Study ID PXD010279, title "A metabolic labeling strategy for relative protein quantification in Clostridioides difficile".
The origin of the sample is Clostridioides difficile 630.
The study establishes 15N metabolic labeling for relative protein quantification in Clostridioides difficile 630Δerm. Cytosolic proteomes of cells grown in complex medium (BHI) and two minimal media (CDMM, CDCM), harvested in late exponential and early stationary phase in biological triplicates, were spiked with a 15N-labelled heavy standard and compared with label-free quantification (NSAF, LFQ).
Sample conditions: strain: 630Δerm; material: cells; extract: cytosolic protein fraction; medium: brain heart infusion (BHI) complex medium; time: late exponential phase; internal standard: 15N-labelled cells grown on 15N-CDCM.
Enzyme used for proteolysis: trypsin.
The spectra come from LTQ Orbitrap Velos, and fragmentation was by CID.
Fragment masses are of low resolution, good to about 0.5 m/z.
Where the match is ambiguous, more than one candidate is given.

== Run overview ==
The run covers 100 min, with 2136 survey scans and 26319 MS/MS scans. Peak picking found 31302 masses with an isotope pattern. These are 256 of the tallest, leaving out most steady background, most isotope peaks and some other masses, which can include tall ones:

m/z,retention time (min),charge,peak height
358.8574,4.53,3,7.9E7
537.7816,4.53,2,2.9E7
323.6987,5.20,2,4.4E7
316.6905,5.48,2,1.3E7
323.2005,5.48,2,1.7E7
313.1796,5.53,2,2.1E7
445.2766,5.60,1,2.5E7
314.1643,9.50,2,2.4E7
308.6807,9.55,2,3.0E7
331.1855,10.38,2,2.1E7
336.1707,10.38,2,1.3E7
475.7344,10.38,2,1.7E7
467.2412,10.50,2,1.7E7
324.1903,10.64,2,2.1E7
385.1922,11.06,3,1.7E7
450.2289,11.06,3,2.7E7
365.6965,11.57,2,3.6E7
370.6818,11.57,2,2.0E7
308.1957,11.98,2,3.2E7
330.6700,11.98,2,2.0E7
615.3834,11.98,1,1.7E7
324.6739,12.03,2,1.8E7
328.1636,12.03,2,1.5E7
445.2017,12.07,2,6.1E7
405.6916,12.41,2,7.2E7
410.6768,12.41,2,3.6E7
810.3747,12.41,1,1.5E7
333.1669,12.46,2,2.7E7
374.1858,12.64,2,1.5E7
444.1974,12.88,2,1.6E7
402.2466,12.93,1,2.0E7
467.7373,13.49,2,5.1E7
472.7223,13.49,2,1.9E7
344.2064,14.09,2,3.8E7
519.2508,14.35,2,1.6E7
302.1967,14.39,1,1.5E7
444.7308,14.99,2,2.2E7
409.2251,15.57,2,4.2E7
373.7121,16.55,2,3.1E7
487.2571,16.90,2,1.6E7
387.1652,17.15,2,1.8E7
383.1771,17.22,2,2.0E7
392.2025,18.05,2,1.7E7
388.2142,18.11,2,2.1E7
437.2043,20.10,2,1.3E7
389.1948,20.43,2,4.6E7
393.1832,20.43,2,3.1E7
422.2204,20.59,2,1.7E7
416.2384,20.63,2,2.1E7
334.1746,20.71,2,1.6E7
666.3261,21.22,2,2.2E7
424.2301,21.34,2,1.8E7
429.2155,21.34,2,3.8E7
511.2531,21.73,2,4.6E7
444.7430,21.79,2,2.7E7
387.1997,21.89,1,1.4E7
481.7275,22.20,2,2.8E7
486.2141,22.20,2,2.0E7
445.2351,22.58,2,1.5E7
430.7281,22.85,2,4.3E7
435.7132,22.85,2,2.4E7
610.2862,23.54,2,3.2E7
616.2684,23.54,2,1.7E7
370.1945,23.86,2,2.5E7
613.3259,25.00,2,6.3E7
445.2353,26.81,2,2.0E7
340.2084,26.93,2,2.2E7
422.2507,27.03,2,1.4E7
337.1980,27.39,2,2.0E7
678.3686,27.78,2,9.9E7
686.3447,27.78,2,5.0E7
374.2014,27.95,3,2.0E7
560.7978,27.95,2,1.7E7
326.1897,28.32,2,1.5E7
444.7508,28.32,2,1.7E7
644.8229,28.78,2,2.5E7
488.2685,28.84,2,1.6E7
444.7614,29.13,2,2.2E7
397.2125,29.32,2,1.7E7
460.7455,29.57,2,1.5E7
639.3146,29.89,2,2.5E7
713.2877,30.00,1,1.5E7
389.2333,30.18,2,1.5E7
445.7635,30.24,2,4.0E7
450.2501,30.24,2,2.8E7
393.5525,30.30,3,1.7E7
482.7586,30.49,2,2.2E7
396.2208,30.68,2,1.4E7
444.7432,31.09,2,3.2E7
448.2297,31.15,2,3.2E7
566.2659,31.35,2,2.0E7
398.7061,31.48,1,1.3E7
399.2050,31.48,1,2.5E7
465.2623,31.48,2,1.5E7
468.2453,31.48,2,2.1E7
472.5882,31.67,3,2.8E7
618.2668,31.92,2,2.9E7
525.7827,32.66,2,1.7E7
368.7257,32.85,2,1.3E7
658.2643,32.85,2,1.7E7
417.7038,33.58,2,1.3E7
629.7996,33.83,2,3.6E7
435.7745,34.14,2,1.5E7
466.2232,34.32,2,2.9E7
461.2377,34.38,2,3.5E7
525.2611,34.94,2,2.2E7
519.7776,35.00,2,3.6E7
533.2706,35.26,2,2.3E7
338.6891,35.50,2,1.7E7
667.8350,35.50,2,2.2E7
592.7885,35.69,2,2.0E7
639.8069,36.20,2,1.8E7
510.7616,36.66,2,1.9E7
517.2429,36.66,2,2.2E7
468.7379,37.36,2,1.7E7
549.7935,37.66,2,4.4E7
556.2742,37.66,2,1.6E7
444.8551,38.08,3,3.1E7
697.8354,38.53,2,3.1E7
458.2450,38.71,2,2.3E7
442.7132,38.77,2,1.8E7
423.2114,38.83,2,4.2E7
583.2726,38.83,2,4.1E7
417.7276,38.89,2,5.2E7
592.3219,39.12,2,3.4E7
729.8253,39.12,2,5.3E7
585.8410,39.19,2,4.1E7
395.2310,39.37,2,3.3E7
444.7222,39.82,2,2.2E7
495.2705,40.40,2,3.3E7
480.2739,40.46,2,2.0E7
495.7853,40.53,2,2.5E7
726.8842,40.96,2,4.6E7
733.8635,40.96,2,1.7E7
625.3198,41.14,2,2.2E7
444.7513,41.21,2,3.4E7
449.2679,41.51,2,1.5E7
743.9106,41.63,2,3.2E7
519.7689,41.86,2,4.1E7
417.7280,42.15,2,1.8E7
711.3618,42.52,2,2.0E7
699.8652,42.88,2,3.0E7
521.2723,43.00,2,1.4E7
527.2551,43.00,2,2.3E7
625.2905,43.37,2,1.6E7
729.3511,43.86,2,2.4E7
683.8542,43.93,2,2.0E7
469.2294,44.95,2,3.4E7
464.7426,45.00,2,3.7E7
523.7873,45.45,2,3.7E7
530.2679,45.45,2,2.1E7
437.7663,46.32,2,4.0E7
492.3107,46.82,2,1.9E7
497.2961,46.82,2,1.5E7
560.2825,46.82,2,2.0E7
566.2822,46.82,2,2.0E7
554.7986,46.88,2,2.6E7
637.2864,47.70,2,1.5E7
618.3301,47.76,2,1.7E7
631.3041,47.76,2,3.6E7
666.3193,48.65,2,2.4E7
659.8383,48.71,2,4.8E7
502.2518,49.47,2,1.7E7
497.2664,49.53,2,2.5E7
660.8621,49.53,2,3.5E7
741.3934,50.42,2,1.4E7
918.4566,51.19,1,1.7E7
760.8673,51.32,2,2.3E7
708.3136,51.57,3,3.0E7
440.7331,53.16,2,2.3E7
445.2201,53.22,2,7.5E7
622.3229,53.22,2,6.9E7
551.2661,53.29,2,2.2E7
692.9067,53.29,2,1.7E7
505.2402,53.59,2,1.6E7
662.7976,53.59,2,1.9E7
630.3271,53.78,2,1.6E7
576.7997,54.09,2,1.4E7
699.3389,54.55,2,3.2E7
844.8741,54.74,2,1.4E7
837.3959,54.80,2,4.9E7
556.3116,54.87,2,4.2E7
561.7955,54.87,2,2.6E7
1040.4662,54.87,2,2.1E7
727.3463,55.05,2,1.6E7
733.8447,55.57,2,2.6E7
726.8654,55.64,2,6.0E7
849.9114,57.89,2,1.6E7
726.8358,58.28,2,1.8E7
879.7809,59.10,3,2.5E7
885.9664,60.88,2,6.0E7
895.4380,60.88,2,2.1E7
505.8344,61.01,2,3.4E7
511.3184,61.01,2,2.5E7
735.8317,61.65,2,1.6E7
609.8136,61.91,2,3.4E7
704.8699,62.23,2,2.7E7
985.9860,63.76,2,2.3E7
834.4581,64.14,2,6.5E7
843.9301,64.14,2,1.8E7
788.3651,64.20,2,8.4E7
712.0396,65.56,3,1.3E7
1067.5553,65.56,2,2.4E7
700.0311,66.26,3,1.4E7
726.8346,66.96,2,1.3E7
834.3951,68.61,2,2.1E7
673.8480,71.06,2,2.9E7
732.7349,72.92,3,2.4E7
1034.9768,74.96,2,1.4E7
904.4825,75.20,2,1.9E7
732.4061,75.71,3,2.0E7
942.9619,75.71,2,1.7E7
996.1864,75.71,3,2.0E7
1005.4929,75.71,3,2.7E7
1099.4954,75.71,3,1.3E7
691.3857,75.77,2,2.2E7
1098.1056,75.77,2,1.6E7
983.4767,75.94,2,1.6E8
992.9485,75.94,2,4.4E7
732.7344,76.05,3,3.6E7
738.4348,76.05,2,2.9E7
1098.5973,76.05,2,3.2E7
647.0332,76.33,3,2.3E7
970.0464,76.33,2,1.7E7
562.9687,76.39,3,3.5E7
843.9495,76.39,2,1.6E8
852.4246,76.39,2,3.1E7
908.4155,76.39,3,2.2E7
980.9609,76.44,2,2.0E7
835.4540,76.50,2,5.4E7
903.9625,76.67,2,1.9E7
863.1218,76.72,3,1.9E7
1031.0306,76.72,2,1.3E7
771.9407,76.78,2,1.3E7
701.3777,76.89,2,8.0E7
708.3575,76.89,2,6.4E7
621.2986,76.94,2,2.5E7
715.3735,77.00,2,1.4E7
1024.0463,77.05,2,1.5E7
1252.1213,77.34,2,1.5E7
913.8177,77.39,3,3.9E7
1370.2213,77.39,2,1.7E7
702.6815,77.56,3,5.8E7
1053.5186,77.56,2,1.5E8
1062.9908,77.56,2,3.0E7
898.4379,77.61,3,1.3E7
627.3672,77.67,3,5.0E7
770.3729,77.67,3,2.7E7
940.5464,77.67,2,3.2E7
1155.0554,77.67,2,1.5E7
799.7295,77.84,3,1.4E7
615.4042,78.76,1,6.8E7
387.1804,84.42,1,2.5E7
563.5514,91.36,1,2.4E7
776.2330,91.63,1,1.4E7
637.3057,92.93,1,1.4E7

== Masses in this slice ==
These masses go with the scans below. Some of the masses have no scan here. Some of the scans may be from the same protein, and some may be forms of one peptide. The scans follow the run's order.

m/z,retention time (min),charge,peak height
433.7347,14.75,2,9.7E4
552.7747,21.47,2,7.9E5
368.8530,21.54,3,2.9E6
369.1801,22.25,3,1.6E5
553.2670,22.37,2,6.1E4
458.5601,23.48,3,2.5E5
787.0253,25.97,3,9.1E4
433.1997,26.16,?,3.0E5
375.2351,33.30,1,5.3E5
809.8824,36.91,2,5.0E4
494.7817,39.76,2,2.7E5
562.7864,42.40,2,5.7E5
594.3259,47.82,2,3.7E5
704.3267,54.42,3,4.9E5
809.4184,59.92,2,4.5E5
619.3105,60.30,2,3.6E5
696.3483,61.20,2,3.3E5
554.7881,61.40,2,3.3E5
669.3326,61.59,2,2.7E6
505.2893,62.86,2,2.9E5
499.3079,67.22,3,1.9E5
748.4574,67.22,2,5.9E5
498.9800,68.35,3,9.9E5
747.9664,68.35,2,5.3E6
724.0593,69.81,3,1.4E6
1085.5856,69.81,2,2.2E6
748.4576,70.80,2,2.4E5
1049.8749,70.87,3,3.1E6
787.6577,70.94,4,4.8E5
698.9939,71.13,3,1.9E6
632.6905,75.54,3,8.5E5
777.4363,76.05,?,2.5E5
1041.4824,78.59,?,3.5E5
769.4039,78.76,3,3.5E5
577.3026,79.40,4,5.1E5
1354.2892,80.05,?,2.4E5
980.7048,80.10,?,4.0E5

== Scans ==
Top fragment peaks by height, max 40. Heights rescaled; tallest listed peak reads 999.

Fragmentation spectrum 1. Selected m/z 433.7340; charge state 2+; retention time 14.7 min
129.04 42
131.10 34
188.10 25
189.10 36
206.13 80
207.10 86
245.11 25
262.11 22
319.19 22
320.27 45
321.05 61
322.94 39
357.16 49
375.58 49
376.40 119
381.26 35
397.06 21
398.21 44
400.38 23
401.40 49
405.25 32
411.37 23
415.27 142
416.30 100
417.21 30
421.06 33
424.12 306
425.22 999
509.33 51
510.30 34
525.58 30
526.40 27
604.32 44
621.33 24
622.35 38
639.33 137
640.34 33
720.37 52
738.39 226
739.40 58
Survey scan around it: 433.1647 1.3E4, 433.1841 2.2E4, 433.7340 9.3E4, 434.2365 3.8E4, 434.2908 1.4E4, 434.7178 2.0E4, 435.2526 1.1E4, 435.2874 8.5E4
Fragment assignments:
129.04: y1-H2O
320.27: y5(2+)
357.16: b3
381.26: y3
425.22: prec-H2O(2+)
621.33: y5-H2O
622.35: y5-NH3
639.33: y5
640.34: y5 isotope
738.39: y6
739.40: y6 isotope
Possible sequences:
#1 KVEEAYK (0.99)

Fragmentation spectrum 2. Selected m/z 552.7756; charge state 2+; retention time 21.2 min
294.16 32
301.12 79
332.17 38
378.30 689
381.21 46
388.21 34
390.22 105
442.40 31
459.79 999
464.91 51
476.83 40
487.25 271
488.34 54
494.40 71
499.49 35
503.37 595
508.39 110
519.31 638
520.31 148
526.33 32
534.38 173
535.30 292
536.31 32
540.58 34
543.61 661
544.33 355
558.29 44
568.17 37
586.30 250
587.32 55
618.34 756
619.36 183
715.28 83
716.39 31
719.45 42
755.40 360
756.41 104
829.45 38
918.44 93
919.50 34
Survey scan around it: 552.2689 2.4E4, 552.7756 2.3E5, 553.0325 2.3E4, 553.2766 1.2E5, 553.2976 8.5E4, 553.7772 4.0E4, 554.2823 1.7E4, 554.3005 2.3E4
Fragment assignments:
332.17: b3-H2O
378.30: y6(2+)
390.22: y3
459.79: y7(2+)
487.25: b4
488.34: b4 isotope
503.37: y8(2+)
519.31: y4
520.31: y4 isotope
543.61: prec-H2O(2+)
558.29: a5
586.30: b5
587.32: b5 isotope
618.34: y5
619.36: y5 isotope
715.28: b6
716.39: b6 isotope
755.40: y6
756.41: y6 isotope
829.45: b7
918.44: y7
919.50: y7 isotope
Possible sequences:
#1 VSYHVENTR (0.99)

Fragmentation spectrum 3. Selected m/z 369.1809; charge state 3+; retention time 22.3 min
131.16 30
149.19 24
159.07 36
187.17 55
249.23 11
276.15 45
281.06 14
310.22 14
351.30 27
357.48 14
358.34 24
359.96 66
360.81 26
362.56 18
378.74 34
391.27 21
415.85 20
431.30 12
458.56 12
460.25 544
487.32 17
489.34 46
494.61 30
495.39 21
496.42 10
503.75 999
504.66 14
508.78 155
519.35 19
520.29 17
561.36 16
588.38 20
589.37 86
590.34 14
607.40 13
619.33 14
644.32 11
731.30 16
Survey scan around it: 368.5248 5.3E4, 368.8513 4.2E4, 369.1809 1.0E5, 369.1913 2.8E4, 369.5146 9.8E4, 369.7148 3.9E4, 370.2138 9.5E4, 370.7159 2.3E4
Relative to scan 2, the neutral mass is about 0.98 Da heavier. Shared peaks include that scan's b4, y6(2+), y7(2+) and y8(2+).
Fragment assignments:
159.07: a2
187.17: b2
276.15: y2
358.34: b6(2+)
378.74: y6(2+)
391.27: y3
460.25: y7(2+)
487.32: b4
503.75: y8(2+)
619.33: y5
Possible sequences:
#1 VSYHVEN(+0.98)TR (0.99)

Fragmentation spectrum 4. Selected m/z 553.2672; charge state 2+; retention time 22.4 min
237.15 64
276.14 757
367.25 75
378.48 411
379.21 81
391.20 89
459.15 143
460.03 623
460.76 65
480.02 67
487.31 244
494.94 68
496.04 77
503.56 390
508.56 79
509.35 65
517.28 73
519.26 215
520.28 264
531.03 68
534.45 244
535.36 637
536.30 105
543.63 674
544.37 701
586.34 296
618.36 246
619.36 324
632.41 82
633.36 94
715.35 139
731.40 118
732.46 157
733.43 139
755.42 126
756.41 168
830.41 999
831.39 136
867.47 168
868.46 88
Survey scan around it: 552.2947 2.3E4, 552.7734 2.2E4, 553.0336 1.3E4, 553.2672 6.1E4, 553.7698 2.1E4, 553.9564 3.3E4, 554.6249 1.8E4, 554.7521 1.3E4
The same neutral mass as scan 3, at another charge and at about the same time. The peaks in common include scan 3's b4, y2, y3 and y5.
Fragment assignments:
276.14: y2
391.20: y3
487.31: b4
494.94: y8-H2O(2+)
520.28: y4
544.37: prec-H2O(2+)
586.34: b5
619.36: y5
715.35: b6
756.41: y6
830.41: b7
831.39: b7 isotope
Possible sequences:
#1 VSYHVEN(+0.98)TR (0.99)

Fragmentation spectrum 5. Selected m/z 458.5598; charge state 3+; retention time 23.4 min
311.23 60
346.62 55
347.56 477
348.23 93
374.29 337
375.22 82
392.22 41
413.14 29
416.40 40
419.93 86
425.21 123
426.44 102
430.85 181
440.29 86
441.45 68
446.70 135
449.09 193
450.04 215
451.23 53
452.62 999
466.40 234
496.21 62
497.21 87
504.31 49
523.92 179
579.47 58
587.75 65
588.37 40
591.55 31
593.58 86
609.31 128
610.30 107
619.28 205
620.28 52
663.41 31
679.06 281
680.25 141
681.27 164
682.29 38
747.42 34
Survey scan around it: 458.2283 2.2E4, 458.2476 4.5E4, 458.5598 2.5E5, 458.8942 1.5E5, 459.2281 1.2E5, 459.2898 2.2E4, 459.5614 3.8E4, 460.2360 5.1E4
Fragment assignments:
374.29: y6(2+)
425.21: b4-H2O
430.85: y7(2+)
452.62: prec-H2O(3+)
466.40: y8(2+)
496.21: b5-H2O
497.21: b5-NH3
504.31: y4
523.92: y9(2+)
587.75: y10(2+)
609.31: b6-H2O
619.28: y5
620.28: y5 isotope
747.42: y6
Possible sequences:
#1 QAQDAIKDEAER (0.99)

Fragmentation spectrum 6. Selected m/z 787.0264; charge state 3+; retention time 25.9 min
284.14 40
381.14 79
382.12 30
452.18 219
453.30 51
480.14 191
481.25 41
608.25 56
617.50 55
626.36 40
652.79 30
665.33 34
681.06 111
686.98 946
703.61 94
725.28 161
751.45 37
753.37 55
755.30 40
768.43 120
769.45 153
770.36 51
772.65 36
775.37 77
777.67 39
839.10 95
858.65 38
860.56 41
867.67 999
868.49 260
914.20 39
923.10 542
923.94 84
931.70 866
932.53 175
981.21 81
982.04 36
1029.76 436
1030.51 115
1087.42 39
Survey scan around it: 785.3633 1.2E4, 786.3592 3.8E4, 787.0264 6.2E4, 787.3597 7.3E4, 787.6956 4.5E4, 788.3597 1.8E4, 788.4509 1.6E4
Fragment assignments:
284.14: b3-H2O
381.14: b4-H2O
480.14: b5-H2O
481.25: b5-H2O isotope
617.50: y12(2+)
626.36: b6
652.79: y13(2+)
665.33: b7-H2O
681.06: y21-H2O(3+) or y21-NH3(3+)
686.98: y21(3+)
703.61: y14(2+)
725.28: y22(3+)
839.10: y17(2+)
860.56: y8
867.67: y18(2+)
931.70: y19(2+)
981.21: y20(2+)
1029.76: y21(2+)
Possible sequences:
#1 EGDPVQGDGVTAGSNN(+0.98)GDTTPNKK (0.70)
#2 EGDPVQGDGVTAGSN(+0.98)NGDTTPNKK (0.10)
Positional isomers that this scan does not fully resolve.

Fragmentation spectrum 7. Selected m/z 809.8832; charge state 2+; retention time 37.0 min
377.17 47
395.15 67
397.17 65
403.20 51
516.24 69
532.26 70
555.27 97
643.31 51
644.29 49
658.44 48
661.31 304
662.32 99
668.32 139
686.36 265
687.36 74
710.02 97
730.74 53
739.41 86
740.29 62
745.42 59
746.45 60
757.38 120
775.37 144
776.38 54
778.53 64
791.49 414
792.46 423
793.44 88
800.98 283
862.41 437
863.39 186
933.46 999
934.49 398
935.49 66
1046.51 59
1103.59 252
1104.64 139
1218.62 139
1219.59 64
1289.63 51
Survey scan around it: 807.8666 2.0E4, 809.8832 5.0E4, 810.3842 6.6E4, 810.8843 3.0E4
Fragment assignments:
403.20: y3
516.24: b5
532.26: y4
555.27: b6-H2O
643.31: y5-H2O
658.44: a7
661.31: y5
662.32: y5 isotope
668.32: b7-H2O
686.36: b7
687.36: b7 isotope
710.02: y13(2+)
739.41: b8-H2O
757.38: b8
775.37: y6
776.38: y6 isotope
800.98: prec-H2O(2+)
862.41: y7
863.39: y7 isotope
933.46: y8
934.49: y8 isotope
1046.51: y9
1103.59: y10
1104.64: y10 isotope
1218.62: y11
1219.59: y11 isotope
1289.63: y12
Possible sequences:
#1 LSEADGIASNEEEVR (0.99)

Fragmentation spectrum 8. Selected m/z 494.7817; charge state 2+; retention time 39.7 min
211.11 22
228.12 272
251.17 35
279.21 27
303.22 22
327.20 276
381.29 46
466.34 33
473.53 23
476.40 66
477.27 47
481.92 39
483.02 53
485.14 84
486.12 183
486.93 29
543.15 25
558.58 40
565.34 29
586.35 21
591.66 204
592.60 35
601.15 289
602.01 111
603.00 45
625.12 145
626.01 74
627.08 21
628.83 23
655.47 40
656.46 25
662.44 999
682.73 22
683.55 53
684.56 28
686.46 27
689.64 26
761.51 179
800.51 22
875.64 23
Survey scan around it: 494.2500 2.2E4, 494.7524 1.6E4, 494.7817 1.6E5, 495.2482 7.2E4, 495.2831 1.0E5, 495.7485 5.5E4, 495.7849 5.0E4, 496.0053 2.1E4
Fragment assignments:
211.11: b2-NH3
228.12: b2
303.22: y3
327.20: b3
381.29: y7(2+)
466.34: y4
486.12: prec-H2O(2+)
565.34: y5
662.44: y6
686.46: b6
761.51: y7
875.64: y8
Possible sequences:
#1 INVPVYGAR (0.99)

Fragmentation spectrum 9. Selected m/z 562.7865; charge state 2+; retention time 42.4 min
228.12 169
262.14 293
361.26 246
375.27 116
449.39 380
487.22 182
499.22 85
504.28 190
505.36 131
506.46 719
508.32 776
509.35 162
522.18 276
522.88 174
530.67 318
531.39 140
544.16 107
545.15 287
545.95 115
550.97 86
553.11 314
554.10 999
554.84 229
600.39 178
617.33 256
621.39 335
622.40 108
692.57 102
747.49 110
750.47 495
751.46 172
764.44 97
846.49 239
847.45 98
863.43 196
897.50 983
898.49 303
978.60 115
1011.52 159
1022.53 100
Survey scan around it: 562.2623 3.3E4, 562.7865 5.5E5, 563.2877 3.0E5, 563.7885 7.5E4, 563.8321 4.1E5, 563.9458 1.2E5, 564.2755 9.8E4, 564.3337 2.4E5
Fragment assignments:
228.12: b2
262.14: y2
361.26: y3
375.27: b3
449.39: y7(2+)
487.22: b4-NH3
504.28: b4
506.46: y8(2+)
508.32: y4
509.35: y4 isotope
554.10: prec-H2O(2+)
600.39: b5-NH3
617.33: b5
621.39: y5
622.40: y5 isotope
750.47: y6
751.46: y6 isotope
764.44: b6
846.49: b7-NH3
847.45: b7-NH3 isotope
863.43: b7
897.50: y7
898.49: y7 isotope
978.60: b8
1011.52: y8
Possible sequences:
#1 LNM(+15.99)EIFVDK (0.99)

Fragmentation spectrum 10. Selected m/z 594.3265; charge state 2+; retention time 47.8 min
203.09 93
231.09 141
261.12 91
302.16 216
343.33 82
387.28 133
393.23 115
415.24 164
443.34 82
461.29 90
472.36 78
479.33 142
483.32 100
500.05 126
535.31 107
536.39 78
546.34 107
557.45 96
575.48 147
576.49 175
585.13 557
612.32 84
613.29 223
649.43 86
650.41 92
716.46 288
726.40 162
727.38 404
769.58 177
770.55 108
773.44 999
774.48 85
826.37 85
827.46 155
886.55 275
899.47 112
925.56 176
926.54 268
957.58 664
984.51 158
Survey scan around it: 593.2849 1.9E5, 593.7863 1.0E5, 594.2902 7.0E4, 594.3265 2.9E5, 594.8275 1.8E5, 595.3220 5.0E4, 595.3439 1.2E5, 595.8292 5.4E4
Fragment assignments:
203.09: a2
231.09: b2
302.16: b3
387.28: a4 or y8(2+)
415.24: b4
472.36: b5
479.33: y10(2+)
546.34: y5
585.13: prec-H2O(2+)
716.46: y7
773.44: y8
774.48: y8 isotope
886.55: y9
957.58: y10
984.51: b10
Possible sequences:
#1 VMALGGLNEVGK (0.99)

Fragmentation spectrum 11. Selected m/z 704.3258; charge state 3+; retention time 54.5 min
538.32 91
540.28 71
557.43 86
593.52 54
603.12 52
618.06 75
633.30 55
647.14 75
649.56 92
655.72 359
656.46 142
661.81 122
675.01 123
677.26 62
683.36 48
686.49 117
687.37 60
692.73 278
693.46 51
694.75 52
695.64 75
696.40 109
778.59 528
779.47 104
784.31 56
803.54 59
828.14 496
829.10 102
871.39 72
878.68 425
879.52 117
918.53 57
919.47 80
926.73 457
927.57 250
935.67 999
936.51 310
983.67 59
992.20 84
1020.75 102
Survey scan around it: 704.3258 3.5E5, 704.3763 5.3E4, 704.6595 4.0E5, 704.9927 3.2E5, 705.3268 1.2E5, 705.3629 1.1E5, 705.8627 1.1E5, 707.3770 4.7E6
Fragment assignments:
538.32: b6-H2O
540.28: y4
557.43: y9(2+)
649.56: y11(2+)
661.81: y17(3+)
778.59: y13(2+)
784.31: y6
828.14: y14(2+)
871.39: y7
878.68: y15(2+)
935.67: y16(2+)
992.20: y17(2+)
1020.75: y18(2+)
Possible sequences:
#1 AGINTVEELANKSEDDMM(+15.99)K (0.50)
#2 AGINTVEELANKSEDDM(+15.99)MK (0.50)
Positional isomers that this scan does not fully resolve.

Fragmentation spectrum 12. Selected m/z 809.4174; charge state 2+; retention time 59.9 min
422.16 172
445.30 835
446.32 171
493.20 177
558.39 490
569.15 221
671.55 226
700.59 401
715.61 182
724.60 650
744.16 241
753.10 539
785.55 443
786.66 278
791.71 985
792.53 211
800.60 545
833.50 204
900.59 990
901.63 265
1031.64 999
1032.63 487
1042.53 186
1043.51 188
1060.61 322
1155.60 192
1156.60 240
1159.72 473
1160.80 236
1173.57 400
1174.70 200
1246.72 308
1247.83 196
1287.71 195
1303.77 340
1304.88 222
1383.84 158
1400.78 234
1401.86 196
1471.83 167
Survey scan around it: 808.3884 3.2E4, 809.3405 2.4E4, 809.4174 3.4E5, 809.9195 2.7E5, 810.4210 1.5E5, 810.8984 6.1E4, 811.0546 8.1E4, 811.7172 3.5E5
Fragment assignments:
445.30: y4
446.32: y4 isotope
558.39: y5
671.55: y6
715.61: y14-H2O(2+)
724.60: y14(2+)
744.16: y15-H2O(2+)
753.10: y15(2+)
785.55: y7
786.66: y7 isotope
800.60: prec-H2O(2+)
833.50: b9
900.59: y8
901.63: y8 isotope
1031.64: y9
1032.63: y9 isotope
1042.53: b11-H2O
1043.51: b11-NH3
1060.61: b11
1155.60: b12-H2O
1156.60: b12-NH3
1159.72: y10
1160.80: y10 isotope
1173.57: b12
1174.70: b12 isotope
1246.72: y11
1247.83: y11 isotope
1287.71: b13
1303.77: y12
1304.88: y12 isotope
1400.78: b14
1401.86: b14 isotope
1471.83: b15
Possible sequences:
#1 IGGSGSQMDNLINLAK (0.99)

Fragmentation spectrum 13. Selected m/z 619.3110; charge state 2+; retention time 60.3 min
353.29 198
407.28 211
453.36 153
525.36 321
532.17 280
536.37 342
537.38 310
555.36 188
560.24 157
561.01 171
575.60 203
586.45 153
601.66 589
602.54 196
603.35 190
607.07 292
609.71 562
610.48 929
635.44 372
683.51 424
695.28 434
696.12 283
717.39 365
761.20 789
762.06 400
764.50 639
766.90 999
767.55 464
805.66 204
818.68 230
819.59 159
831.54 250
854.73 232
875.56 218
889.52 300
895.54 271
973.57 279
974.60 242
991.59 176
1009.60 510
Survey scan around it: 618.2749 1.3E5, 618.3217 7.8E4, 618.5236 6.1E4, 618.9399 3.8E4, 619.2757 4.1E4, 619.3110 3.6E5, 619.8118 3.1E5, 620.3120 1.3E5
Fragment assignments:
407.28: y3
536.37: y4
603.35: b5
610.48: prec-H2O(2+)
635.44: y5
764.50: y6
831.54: b7
895.54: y7
991.59: y8-H2O
1009.60: y8
Possible sequences:
#1 LDNMEVEFLK (0.99)

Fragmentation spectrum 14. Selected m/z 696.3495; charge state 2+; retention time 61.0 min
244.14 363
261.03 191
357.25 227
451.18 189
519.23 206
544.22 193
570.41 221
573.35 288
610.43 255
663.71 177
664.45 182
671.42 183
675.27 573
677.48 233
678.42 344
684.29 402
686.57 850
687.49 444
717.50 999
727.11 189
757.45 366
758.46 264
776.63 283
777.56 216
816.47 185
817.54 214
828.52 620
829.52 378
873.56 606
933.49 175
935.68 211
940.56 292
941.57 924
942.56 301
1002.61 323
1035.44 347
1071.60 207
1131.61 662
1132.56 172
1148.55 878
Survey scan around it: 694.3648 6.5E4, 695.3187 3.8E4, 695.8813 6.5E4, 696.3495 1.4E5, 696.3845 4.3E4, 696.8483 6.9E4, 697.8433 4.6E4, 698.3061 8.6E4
Fragment assignments:
244.14: y2
261.03: b2
357.25: y3
519.23: b4
570.41: y5
675.27: b6
717.50: y6
816.47: y7
873.56: y8
1002.61: y9
1035.44: b9
1131.61: y10
1132.56: y10 isotope
1148.55: b10
Possible sequences:
#1 MEEEGVFNVLPK (0.99)

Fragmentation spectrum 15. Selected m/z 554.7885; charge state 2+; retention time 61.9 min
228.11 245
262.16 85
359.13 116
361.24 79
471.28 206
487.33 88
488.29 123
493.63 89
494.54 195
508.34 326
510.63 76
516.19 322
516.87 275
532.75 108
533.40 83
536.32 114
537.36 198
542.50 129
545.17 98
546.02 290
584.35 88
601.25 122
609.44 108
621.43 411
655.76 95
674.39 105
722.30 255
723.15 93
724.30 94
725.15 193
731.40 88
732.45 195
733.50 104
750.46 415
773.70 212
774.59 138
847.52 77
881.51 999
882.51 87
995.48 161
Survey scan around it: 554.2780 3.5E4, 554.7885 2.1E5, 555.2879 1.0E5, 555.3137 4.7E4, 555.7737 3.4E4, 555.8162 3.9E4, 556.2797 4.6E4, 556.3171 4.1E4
Relative to scan 9, the neutral mass is about 16.00 Da lighter. Recurring here: scan 9's b2, y2, y3, y4, y5 and y6. Moved by the same mass: that scan's b3 to 359.13, b4 to 488.29, b5 to 601.25, b7 to 847.52, y7 to 881.51.
Fragment assignments:
228.11: b2
262.16: y2
359.13: b3
361.24: y3
471.28: b4-NH3
488.29: b4
508.34: y4
546.02: prec-H2O(2+)
584.35: b5-NH3
601.25: b5
621.43: y5
731.40: b6-NH3
732.45: y6-H2O
733.50: y6-H2O isotope
750.46: y6
847.52: b7
881.51: y7
882.51: y7 isotope
995.48: y8
Possible sequences:
#1 LNMEIFVDK (0.99)

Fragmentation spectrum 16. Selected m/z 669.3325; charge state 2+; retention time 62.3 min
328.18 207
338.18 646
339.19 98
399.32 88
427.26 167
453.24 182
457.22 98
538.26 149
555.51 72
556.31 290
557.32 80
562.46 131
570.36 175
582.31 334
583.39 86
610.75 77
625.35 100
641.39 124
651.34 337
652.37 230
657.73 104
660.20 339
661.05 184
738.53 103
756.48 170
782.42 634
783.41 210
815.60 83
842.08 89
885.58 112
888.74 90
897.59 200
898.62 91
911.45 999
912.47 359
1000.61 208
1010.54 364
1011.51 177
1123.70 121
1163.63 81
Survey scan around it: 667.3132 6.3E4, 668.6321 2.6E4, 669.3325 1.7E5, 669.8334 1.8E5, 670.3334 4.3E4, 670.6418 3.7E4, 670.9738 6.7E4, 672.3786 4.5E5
Fragment assignments:
328.18: b3
338.18: y2
399.32: a4
427.26: b4
453.24: y3
538.26: b5-H2O
556.31: b5
557.32: b5 isotope
562.46: y9(2+)
582.31: y4
583.39: y4 isotope
610.75: y10-H2O(2+)
641.39: a6
651.34: b6-H2O or y5-H2O
660.20: prec-H2O(2+)
738.53: b7-H2O
756.48: b7
782.42: y6
783.41: y6 isotope
885.58: b8
911.45: y7
912.47: y7 isotope
1000.61: b9
1010.54: y8
1011.51: y8 isotope
1123.70: y9
1163.63: b10
Possible sequences:
#1 VDIVELSEDYR (0.99)

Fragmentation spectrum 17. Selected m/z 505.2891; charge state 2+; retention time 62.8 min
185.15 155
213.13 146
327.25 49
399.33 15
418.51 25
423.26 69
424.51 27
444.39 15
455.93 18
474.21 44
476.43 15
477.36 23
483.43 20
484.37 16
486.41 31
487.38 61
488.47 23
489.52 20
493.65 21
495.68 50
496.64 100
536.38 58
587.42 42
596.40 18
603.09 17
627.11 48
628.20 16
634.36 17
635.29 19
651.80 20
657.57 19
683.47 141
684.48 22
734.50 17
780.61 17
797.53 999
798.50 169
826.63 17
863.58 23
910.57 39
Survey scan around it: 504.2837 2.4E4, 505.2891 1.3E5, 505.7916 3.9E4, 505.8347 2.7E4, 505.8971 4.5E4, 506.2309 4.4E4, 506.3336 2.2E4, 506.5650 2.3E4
Fragment assignments:
185.15: a2
213.13: b2
327.25: b3
423.26: y3
474.21: b4
496.64: prec-H2O(2+)
536.38: y4
587.42: b5
683.47: y5
684.48: y5 isotope
734.50: b6
797.53: y6
798.50: y6 isotope
863.58: b7
910.57: y7
Possible sequences:
#1 VINFLFEK (0.99)

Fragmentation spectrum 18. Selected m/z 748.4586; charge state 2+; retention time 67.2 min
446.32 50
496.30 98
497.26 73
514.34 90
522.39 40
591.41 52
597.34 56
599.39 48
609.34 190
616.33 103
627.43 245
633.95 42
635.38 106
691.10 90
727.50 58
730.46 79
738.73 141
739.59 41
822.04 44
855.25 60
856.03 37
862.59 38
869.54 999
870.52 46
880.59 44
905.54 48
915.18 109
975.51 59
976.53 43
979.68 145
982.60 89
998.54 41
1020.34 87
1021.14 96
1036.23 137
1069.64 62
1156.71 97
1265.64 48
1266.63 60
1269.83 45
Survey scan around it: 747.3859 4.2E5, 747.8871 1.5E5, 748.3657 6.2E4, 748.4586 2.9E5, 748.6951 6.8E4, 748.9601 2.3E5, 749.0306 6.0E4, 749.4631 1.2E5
Fragment assignments:
446.32: y4
496.30: b5-H2O
514.34: b5
609.34: b6-H2O
616.33: y6
627.43: b6
635.38: y13(2+)
862.59: b9-H2O
869.54: y9
870.52: y9 isotope
880.59: b9
982.60: y10
1069.64: y11
1156.71: y12
1269.83: y13
Possible sequences:
#1 ILLSSLPGVAVN(+0.98)AIK (0.95)

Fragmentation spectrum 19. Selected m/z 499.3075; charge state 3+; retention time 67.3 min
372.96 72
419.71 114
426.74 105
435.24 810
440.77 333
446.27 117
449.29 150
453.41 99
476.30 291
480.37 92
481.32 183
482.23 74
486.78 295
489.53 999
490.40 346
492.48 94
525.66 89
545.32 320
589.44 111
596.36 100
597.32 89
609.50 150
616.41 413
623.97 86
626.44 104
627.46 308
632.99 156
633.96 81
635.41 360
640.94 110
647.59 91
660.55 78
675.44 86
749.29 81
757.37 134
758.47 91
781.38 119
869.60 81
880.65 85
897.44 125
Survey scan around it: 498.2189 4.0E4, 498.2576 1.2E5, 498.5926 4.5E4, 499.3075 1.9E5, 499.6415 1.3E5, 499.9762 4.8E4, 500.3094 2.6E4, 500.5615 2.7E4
The same neutral mass as scan 18, in a different charge state and at about the same time. The peaks in common include scan 18's b6, b9, y4, y6, y9 and y13(2+).
Fragment assignments:
435.24: y9(2+)
440.77: b9(2+)
446.27: y4
476.30: b10(2+)
545.32: y5
616.41: y6
627.46: b6
635.41: y13(2+)
675.44: b14(2+)
869.60: y9
880.65: b9
Possible sequences:
#1 ILLSSLPGVAVN(+0.98)AIK (0.85)

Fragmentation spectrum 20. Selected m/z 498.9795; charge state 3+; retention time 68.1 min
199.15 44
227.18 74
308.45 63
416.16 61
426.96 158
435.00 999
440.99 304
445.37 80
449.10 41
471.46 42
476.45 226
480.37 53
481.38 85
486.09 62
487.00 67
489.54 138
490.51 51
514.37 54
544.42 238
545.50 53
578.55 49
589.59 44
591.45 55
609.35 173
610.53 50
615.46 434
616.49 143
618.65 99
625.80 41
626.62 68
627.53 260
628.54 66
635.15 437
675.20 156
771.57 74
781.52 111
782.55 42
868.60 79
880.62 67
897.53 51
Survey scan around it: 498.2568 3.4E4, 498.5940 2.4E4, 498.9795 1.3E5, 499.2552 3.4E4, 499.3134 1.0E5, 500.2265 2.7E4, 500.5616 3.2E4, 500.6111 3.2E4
Compared with scan 19, this peptide measures about 0.98 Da lighter. Shared peaks include that scan's b6, b9, b9(2+), b10(2+), b14(2+), y9(2+) and y13(2+).
Fragment assignments:
199.15: a2
227.18: b2
308.45: y6(2+)
435.00: y9(2+)
440.99: b9(2+)
445.37: y4
476.45: b10(2+)
514.37: b5
544.42: y5
545.50: y5 isotope
578.55: y12(2+)
609.35: b13-H2O(2+) or b6-H2O
615.46: y6
616.49: y6 isotope
618.65: b13(2+)
627.53: b6
628.54: b6 isotope
635.15: y13(2+)
675.20: b14(2+)
771.57: y8
781.52: b8
782.55: b8 isotope
868.60: y9
880.62: b9
Possible sequences:
#1 ILLSSLPGVAVNAIK (0.99)

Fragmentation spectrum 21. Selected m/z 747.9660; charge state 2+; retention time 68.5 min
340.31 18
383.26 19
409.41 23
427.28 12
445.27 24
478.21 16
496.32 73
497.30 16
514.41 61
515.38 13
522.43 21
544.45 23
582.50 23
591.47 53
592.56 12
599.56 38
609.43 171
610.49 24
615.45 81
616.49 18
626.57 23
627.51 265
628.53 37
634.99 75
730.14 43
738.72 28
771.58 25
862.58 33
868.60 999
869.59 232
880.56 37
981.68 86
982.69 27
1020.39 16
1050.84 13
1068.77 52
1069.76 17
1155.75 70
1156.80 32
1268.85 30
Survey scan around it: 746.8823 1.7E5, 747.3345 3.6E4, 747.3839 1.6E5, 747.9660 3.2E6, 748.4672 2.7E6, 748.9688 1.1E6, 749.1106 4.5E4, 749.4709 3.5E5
Same neutral mass as scan 20, in a different charge state and at about the same time. Recurring here: that scan's b6, b9, y4, y5, y6, y8, y9 and y13(2+).
Fragment assignments:
340.31: b3
409.41: b4-H2O
445.27: y4
496.32: b5-H2O
497.30: b5-H2O isotope
514.41: b5
515.38: b5 isotope
544.45: y5
599.56: a6
609.43: b6-H2O
615.45: y6
616.49: y6 isotope
627.51: b6
628.53: b6 isotope
634.99: y13(2+)
771.58: y8
862.58: b9-H2O
868.60: y9
869.59: y9 isotope
880.56: b9
981.68: y10
982.69: y10 isotope
1068.77: y11
1069.76: y11 isotope
1155.75: y12
1156.80: y12 isotope
1268.85: y13
Possible sequences:
#1 ILLSSLPGVAVNAIK (0.99)

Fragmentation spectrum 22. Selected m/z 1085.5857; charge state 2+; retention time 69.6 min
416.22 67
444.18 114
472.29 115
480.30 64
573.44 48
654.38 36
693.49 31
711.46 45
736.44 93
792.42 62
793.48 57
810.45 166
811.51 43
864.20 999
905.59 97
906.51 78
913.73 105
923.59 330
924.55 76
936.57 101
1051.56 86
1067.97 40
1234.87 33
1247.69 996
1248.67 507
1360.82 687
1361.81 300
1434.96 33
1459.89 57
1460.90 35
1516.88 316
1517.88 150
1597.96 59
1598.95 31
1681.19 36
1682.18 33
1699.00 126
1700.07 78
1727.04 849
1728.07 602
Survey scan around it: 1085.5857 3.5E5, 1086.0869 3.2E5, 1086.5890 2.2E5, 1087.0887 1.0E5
Fragment assignments:
416.22: a4
444.18: b4
472.29: y4
573.44: y5
654.38: b6
693.49: b7-H2O
711.46: b7
736.44: y6
792.42: b8-H2O
810.45: b8
811.51: b8 isotope
864.20: y16(2+)
905.59: b9-H2O
913.73: y17(2+)
923.59: b9
924.55: b9 isotope
936.57: y8
1051.56: y9
1234.87: b12
1247.69: y11
1248.67: y11 isotope
1360.82: y12
1361.81: y12 isotope
1434.96: b14
1459.89: y13
1460.90: y13 isotope
1516.88: y14
1517.88: y14 isotope
1597.96: b15
1598.95: b15 isotope
1699.00: b16
1700.07: b16 isotope
1727.04: y16
1728.07: y16 isotope
Possible sequences:
#1 TENVPIGVLPVDSIYTPVEK (0.99)

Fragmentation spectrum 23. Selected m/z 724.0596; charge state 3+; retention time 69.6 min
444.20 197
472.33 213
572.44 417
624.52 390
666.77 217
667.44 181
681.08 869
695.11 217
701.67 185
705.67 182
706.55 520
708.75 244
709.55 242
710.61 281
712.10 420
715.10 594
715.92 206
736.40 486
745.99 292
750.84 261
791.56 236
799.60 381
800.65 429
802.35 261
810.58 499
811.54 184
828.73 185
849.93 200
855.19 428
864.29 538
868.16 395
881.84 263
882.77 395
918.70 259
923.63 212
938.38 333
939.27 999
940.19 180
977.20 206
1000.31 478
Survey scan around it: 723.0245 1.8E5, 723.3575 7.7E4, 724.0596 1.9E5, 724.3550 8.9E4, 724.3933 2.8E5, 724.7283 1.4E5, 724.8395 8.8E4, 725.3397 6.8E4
Same neutral mass as scan 22, in a different charge state and at about the same time. The peaks in common include scan 22's b4, b8, b9, y4, y6 and y16(2+).
Fragment assignments:
444.20: b4
472.33: y4
624.52: y11(2+)
681.08: y12(2+)
736.40: y6
799.60: b15(2+)
810.58: b8
811.54: b8 isotope
849.93: b16(2+)
864.29: y16(2+)
923.63: b9
939.27: b18-H2O(2+)
Possible sequences:
#1 TENVPIGVLPVDSIYTPVEK (0.90)

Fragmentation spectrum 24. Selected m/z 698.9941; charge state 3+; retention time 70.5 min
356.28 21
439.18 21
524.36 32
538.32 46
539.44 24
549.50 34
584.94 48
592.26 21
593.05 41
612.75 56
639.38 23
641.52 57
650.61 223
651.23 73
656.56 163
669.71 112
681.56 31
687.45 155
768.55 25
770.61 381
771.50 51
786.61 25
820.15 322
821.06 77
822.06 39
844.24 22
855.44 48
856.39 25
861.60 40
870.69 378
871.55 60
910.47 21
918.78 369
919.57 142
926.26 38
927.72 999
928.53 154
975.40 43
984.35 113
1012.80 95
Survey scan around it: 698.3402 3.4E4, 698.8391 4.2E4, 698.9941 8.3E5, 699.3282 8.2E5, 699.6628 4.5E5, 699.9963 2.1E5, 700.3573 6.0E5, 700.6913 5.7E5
Fragment assignments:
356.28: b4
439.18: b5-H2O
524.36: y4
538.32: b6-H2O
549.50: y9(2+)
584.94: y10(2+)
639.38: y5
641.52: y11(2+)
656.56: y17(3+)
669.71: y18-H2O(3+) or y18-NH3(3+)
770.61: y13(2+)
786.61: b15(2+)
820.15: y14(2+)
855.44: y7
856.39: y7 isotope
870.69: y15(2+)
927.72: y16(2+)
984.35: y17(2+)
1012.80: y18(2+)
Possible sequences:
#1 AGINTVEELANKSEDDMMK (0.99)

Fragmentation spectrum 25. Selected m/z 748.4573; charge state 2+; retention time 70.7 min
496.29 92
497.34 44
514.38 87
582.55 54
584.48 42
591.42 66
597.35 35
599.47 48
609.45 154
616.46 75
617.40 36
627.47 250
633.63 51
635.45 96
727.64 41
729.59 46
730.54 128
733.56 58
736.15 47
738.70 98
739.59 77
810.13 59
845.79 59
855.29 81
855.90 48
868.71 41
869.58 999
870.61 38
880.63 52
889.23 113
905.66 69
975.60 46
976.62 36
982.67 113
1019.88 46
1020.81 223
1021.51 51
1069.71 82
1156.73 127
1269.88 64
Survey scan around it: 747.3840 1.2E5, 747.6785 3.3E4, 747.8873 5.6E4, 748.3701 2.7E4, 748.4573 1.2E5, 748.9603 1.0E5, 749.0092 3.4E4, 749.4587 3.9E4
Same neutral mass as scan 19, in a different charge state, but 3 min later. Shared peaks include scan 19's b6, b9, y6, y9 and y13(2+).
Fragment assignments:
496.29: b5-H2O
514.38: b5
609.45: b6-H2O
616.46: y6
617.40: y6 isotope
627.47: b6
635.45: y13(2+)
869.58: y9
870.61: y9 isotope
880.63: b9
982.67: y10
1069.71: y11
1156.73: y12
1269.88: y13
Possible sequences:
#1 ILLSSLPGVAVN(+0.98)AIK (0.80)

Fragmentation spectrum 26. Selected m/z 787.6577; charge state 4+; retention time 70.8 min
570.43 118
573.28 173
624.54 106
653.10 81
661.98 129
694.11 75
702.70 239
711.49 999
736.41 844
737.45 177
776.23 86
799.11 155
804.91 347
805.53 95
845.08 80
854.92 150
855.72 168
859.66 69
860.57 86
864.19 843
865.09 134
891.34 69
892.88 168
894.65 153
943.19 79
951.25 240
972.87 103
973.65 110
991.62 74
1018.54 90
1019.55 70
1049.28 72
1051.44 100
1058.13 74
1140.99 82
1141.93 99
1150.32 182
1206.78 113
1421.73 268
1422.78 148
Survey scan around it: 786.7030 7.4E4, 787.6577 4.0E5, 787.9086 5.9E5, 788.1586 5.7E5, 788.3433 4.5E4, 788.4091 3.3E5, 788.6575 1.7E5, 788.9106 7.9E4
Compared with scan 23, this peptide measures about 977.44 Da heavier. Recurring here: scan 23's y6, y11(2+) and y16(2+). Moved by the same mass: that scan's b4 to 1421.73 (b13 here).
Fragment assignments:
573.28: y5
624.54: y11(2+)
661.98: b12(2+)
711.49: b13(2+)
736.41: y6
737.45: y6 isotope
804.91: y22(3+)
845.08: b16(2+)
854.92: y16-H2O(2+)
864.19: y16(2+)
894.65: b17(2+)
951.25: b18(2+)
1049.28: b20(2+)
1051.44: y9
1206.78: b23(2+) or y22(2+)
1421.73: b13
1422.78: b13 isotope
Possible sequences:
#1 GYVSAEENKTENVPIGVLPVDSIYTPVEK (0.90)

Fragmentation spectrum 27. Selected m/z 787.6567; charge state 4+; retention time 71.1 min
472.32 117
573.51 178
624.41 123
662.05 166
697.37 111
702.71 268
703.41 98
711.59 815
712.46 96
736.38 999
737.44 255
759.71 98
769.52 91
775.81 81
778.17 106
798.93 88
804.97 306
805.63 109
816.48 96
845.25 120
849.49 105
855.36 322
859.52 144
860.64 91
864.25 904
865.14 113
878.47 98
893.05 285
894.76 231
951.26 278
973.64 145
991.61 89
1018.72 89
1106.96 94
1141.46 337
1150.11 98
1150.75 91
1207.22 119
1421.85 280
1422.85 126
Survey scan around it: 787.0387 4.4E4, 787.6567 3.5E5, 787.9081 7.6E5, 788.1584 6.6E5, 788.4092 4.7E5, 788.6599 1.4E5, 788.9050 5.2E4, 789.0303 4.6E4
Same precursor as scan 26 and at about the same time. Shared peaks include that scan's b13(2+), b16(2+), b17(2+), b18(2+), y5, y11(2+), y16(2+) and y22(3+).
Fragment assignments:
472.32: y4
573.51: y5
624.41: y11(2+)
662.05: b12(2+)
711.59: b13(2+)
736.38: y6 or b7
804.97: y22(3+)
816.48: b15(2+)
845.25: b16(2+)
849.49: y7
864.25: y16(2+)
894.76: b17(2+)
951.26: b18(2+)
1106.96: b21(2+)
1150.11: b22(2+) or y21(2+)
1150.75: y10
1421.85: b13
1422.85: b13 isotope
Possible sequences:
#1 GYVSAEENKTENVPIGVLPVDSIYTPVEK (0.90)

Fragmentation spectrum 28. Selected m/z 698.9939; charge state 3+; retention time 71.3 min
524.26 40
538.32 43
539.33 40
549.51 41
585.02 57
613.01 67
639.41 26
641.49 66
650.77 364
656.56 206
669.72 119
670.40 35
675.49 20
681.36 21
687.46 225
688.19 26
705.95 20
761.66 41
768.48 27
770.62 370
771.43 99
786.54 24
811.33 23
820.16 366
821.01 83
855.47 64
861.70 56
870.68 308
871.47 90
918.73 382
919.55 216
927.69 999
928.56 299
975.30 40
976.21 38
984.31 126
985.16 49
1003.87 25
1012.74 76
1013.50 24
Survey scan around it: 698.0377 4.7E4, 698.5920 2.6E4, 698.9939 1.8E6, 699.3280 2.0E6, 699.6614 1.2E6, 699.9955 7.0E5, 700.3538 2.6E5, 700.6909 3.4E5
Same precursor as scan 24. Recurring here: that scan's y11(2+), y13(2+), y14(2+), y15(2+), y16(2+), y17(2+), y17(3+) and y18(2+).
Fragment assignments:
524.26: y4
538.32: b6-H2O
549.51: y9(2+)
585.02: y10(2+)
639.41: y5
641.49: y11(2+)
656.56: y17(3+)
768.48: y6
770.62: y13(2+)
820.16: y14(2+)
855.47: y7
870.68: y15(2+)
927.69: y16(2+)
984.31: y17(2+)
1012.74: y18(2+)
Possible sequences:
#1 AGINTVEELANKSEDDMMK (0.99)

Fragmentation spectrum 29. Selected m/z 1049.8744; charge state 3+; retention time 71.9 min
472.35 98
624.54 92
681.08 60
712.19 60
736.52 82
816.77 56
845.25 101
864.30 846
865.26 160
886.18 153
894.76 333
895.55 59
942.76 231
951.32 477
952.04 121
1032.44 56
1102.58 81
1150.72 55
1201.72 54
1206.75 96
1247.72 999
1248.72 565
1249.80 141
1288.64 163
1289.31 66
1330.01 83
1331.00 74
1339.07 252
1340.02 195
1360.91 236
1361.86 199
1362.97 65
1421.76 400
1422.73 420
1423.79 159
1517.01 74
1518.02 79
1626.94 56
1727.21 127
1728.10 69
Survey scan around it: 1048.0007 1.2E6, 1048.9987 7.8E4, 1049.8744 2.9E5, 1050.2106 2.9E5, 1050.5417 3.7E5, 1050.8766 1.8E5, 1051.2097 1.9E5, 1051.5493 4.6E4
The same neutral mass as scan 26, in a different charge state. Shared peaks include that scan's b13, b16(2+), b17(2+), b18(2+), y6, y11(2+) and y16(2+).
Fragment assignments:
472.35: y4
624.54: y11(2+)
681.08: y12(2+)
736.52: y6
816.77: b15(2+)
845.25: b16(2+)
864.30: y16(2+)
894.76: b17(2+)
951.32: b18(2+)
1150.72: y10
1206.75: b23(2+) or y22(2+)
1247.72: y11
1248.72: y11 isotope
1288.64: b24(2+)
1330.01: b25-H2O(2+)
1339.07: b25(2+)
1360.91: y12
1361.86: y12 isotope
1421.76: b13
1422.73: b13 isotope
1517.01: y14
1518.02: y14 isotope
1727.21: y16
1728.10: y16 isotope
Possible sequences:
#1 GYVSAEENKTENVPIGVLPVDSIYTPVEK (0.90)

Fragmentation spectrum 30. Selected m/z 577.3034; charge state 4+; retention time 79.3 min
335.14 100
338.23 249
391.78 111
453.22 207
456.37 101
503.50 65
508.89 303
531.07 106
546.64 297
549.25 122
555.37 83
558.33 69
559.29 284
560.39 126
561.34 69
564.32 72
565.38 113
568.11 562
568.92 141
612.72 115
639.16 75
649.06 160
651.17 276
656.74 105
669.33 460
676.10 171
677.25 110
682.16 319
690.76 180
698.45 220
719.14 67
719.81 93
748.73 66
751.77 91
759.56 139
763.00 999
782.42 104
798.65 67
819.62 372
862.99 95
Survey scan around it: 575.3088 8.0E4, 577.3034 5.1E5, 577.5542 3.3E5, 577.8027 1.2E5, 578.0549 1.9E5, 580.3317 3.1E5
Against scan 16, the neutral mass is about 968.53 Da heavier. Recurring here: scan 16's y2, y3 and y6.
Fragment assignments:
335.14: y5(2+)
338.23: y2
391.78: y6(2+)
453.22: y3
456.37: y7(2+)
564.32: y4-H2O
649.06: b11(2+)
669.33: y5
698.45: b12(2+)
763.00: b13(2+)
782.42: y6
819.62: b14(2+)
862.99: b15(2+)
Possible sequences:
#1 MIEIEKPKVDIVELSEDYR (0.90)

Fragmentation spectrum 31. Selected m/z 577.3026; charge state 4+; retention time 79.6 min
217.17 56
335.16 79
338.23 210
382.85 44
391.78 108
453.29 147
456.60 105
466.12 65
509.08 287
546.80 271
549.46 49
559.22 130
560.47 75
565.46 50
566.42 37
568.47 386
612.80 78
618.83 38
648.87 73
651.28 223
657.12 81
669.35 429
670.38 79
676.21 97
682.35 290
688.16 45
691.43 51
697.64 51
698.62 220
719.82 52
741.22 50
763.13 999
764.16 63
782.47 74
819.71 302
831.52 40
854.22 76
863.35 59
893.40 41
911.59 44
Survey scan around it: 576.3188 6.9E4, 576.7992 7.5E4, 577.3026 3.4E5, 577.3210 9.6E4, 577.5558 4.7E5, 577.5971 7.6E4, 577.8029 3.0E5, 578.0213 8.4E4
Same precursor as scan 30 and at about the same time. The peaks in common include scan 30's b14(2+), y2, y3, y5, y5(2+), y6, y6(2+) and y7(2+).
Fragment assignments:
217.17: a2
335.16: y5(2+)
338.23: y2
391.78: y6(2+)
453.29: y3
456.60: y7(2+)
509.08: b13(3+)
546.80: b14(3+)
648.87: b11(2+)
651.28: y5-H2O or b17-H2O(3+)
657.12: b17(3+)
669.35: y5
670.38: y5 isotope
682.35: y17-H2O(3+)
698.62: b12(2+)
763.13: b13(2+)
782.47: y6
819.71: b14(2+)
893.40: y7-H2O
911.59: y7
Possible sequences:
#1 MIEIEKPKVDIVELSEDYR (0.90)

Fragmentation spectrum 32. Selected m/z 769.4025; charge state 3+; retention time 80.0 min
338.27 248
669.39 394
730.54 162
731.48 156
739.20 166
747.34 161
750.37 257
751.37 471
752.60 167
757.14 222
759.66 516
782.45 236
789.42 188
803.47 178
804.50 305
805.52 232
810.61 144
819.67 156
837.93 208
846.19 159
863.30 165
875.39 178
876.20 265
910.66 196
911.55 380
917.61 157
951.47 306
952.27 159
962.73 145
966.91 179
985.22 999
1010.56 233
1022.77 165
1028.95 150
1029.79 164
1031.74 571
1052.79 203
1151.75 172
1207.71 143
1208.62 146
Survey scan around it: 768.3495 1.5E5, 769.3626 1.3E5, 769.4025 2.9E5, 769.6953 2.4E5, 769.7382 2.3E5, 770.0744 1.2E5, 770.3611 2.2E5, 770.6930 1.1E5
The same neutral mass as scan 30, in a different charge state. The peaks in common include scan 30's b14(2+), b15(2+), y2, y5 and y6.
Fragment assignments:
338.27: y2
669.39: y5
782.45: y6
810.61: b14-H2O(2+)
819.67: b14(2+)
846.19: y14(2+)
863.30: b15(2+)
910.66: y15(2+)
911.55: y7
985.22: b17(2+)
1010.56: y8
1022.77: y17-H2O(2+)
1031.74: y17(2+)
Possible sequences:
#1 MIEIEKPKVDIVELSEDYR (0.99)

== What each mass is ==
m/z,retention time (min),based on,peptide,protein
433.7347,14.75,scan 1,KVEEAYK,rpsB
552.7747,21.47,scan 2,VSYHVENTR,rpoA
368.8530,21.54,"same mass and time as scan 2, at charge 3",VSYHVENTR,rpoA
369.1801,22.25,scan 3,VSYHVEN(+0.98)TR,rpoA
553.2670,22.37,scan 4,VSYHVEN(+0.98)TR,rpoA
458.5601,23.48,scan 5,QAQDAIKDEAER,rpsB
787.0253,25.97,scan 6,EGDPVQGDGVTAGSNN(+0.98)GDTTPNKK (uncertain),"ABC-type transport system, permease (Q18C49), if the peptide is right"
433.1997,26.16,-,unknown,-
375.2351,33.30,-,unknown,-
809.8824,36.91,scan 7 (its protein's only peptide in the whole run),LSEADGIASNEEEVR,"Aminopeptidase, M42 family (Q180U3) (rests on one peptide)"
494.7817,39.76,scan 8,INVPVYGAR,rnj
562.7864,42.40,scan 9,LNM(+15.99)EIFVDK,rpoA
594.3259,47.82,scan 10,VMALGGLNEVGK,rnj
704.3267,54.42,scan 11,AGINTVEELANKSEDDMM(+15.99)K (site uncertain),rpoA
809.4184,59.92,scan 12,IGGSGSQMDNLINLAK,"Glycosyl transferase, group 1 (Q183K4)"
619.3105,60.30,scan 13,LDNMEVEFLK,rnj
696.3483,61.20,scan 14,MEEEGVFNVLPK,rpsB
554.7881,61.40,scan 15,LNMEIFVDK,rpoA
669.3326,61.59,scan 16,VDIVELSEDYR,rpoA
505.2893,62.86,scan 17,VINFLFEK,rnj
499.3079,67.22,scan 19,ILLSSLPGVAVN(+0.98)AIK,rpoA
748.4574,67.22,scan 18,ILLSSLPGVAVN(+0.98)AIK,rpoA
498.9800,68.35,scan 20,ILLSSLPGVAVNAIK,rpoA
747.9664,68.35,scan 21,ILLSSLPGVAVNAIK,rpoA
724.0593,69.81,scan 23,TENVPIGVLPVDSIYTPVEK,rpoA
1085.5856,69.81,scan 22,TENVPIGVLPVDSIYTPVEK,rpoA
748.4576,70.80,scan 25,ILLSSLPGVAVN(+0.98)AIK (uncertain),"rpoA, if the peptide is right"
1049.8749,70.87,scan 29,GYVSAEENKTENVPIGVLPVDSIYTPVEK,rpoA
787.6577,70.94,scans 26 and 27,GYVSAEENKTENVPIGVLPVDSIYTPVEK,rpoA
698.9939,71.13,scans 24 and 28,AGINTVEELANKSEDDMMK,rpoA
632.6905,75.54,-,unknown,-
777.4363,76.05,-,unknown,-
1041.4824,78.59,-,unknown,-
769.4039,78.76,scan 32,MIEIEKPKVDIVELSEDYR,rpoA
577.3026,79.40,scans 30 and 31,MIEIEKPKVDIVELSEDYR,rpoA
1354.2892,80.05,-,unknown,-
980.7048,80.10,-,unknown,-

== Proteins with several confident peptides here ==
- Scans 1, 5 and 14: 3 peptides of Small ribosomal subunit protein uS2 (rpsB, Q185S8). These scans cover residues 49-55, 75-86 and 120-131 of its 237 residues.
- Scans 2, 3, 4, 9, 11, 15, 16, 18, 19, 20, 21, 22, 23, 24, 26, 27, 28, 29, 30, 31 and 32: 8 peptides of DNA-directed RNA polymerase subunit alpha (rpoA, Q18CI5). These scans cover residues 1-19, 43-57, 136-144, 147-184 and 269-287 of its 315 residues. Scan 25 may belong here too.
- Scans 8, 10, 13 and 17: 4 peptides of Ribonuclease J (rnj, Q18BF6). These scans cover residues 13-24, 92-100, 131-140 and 347-354 of its 558 residues.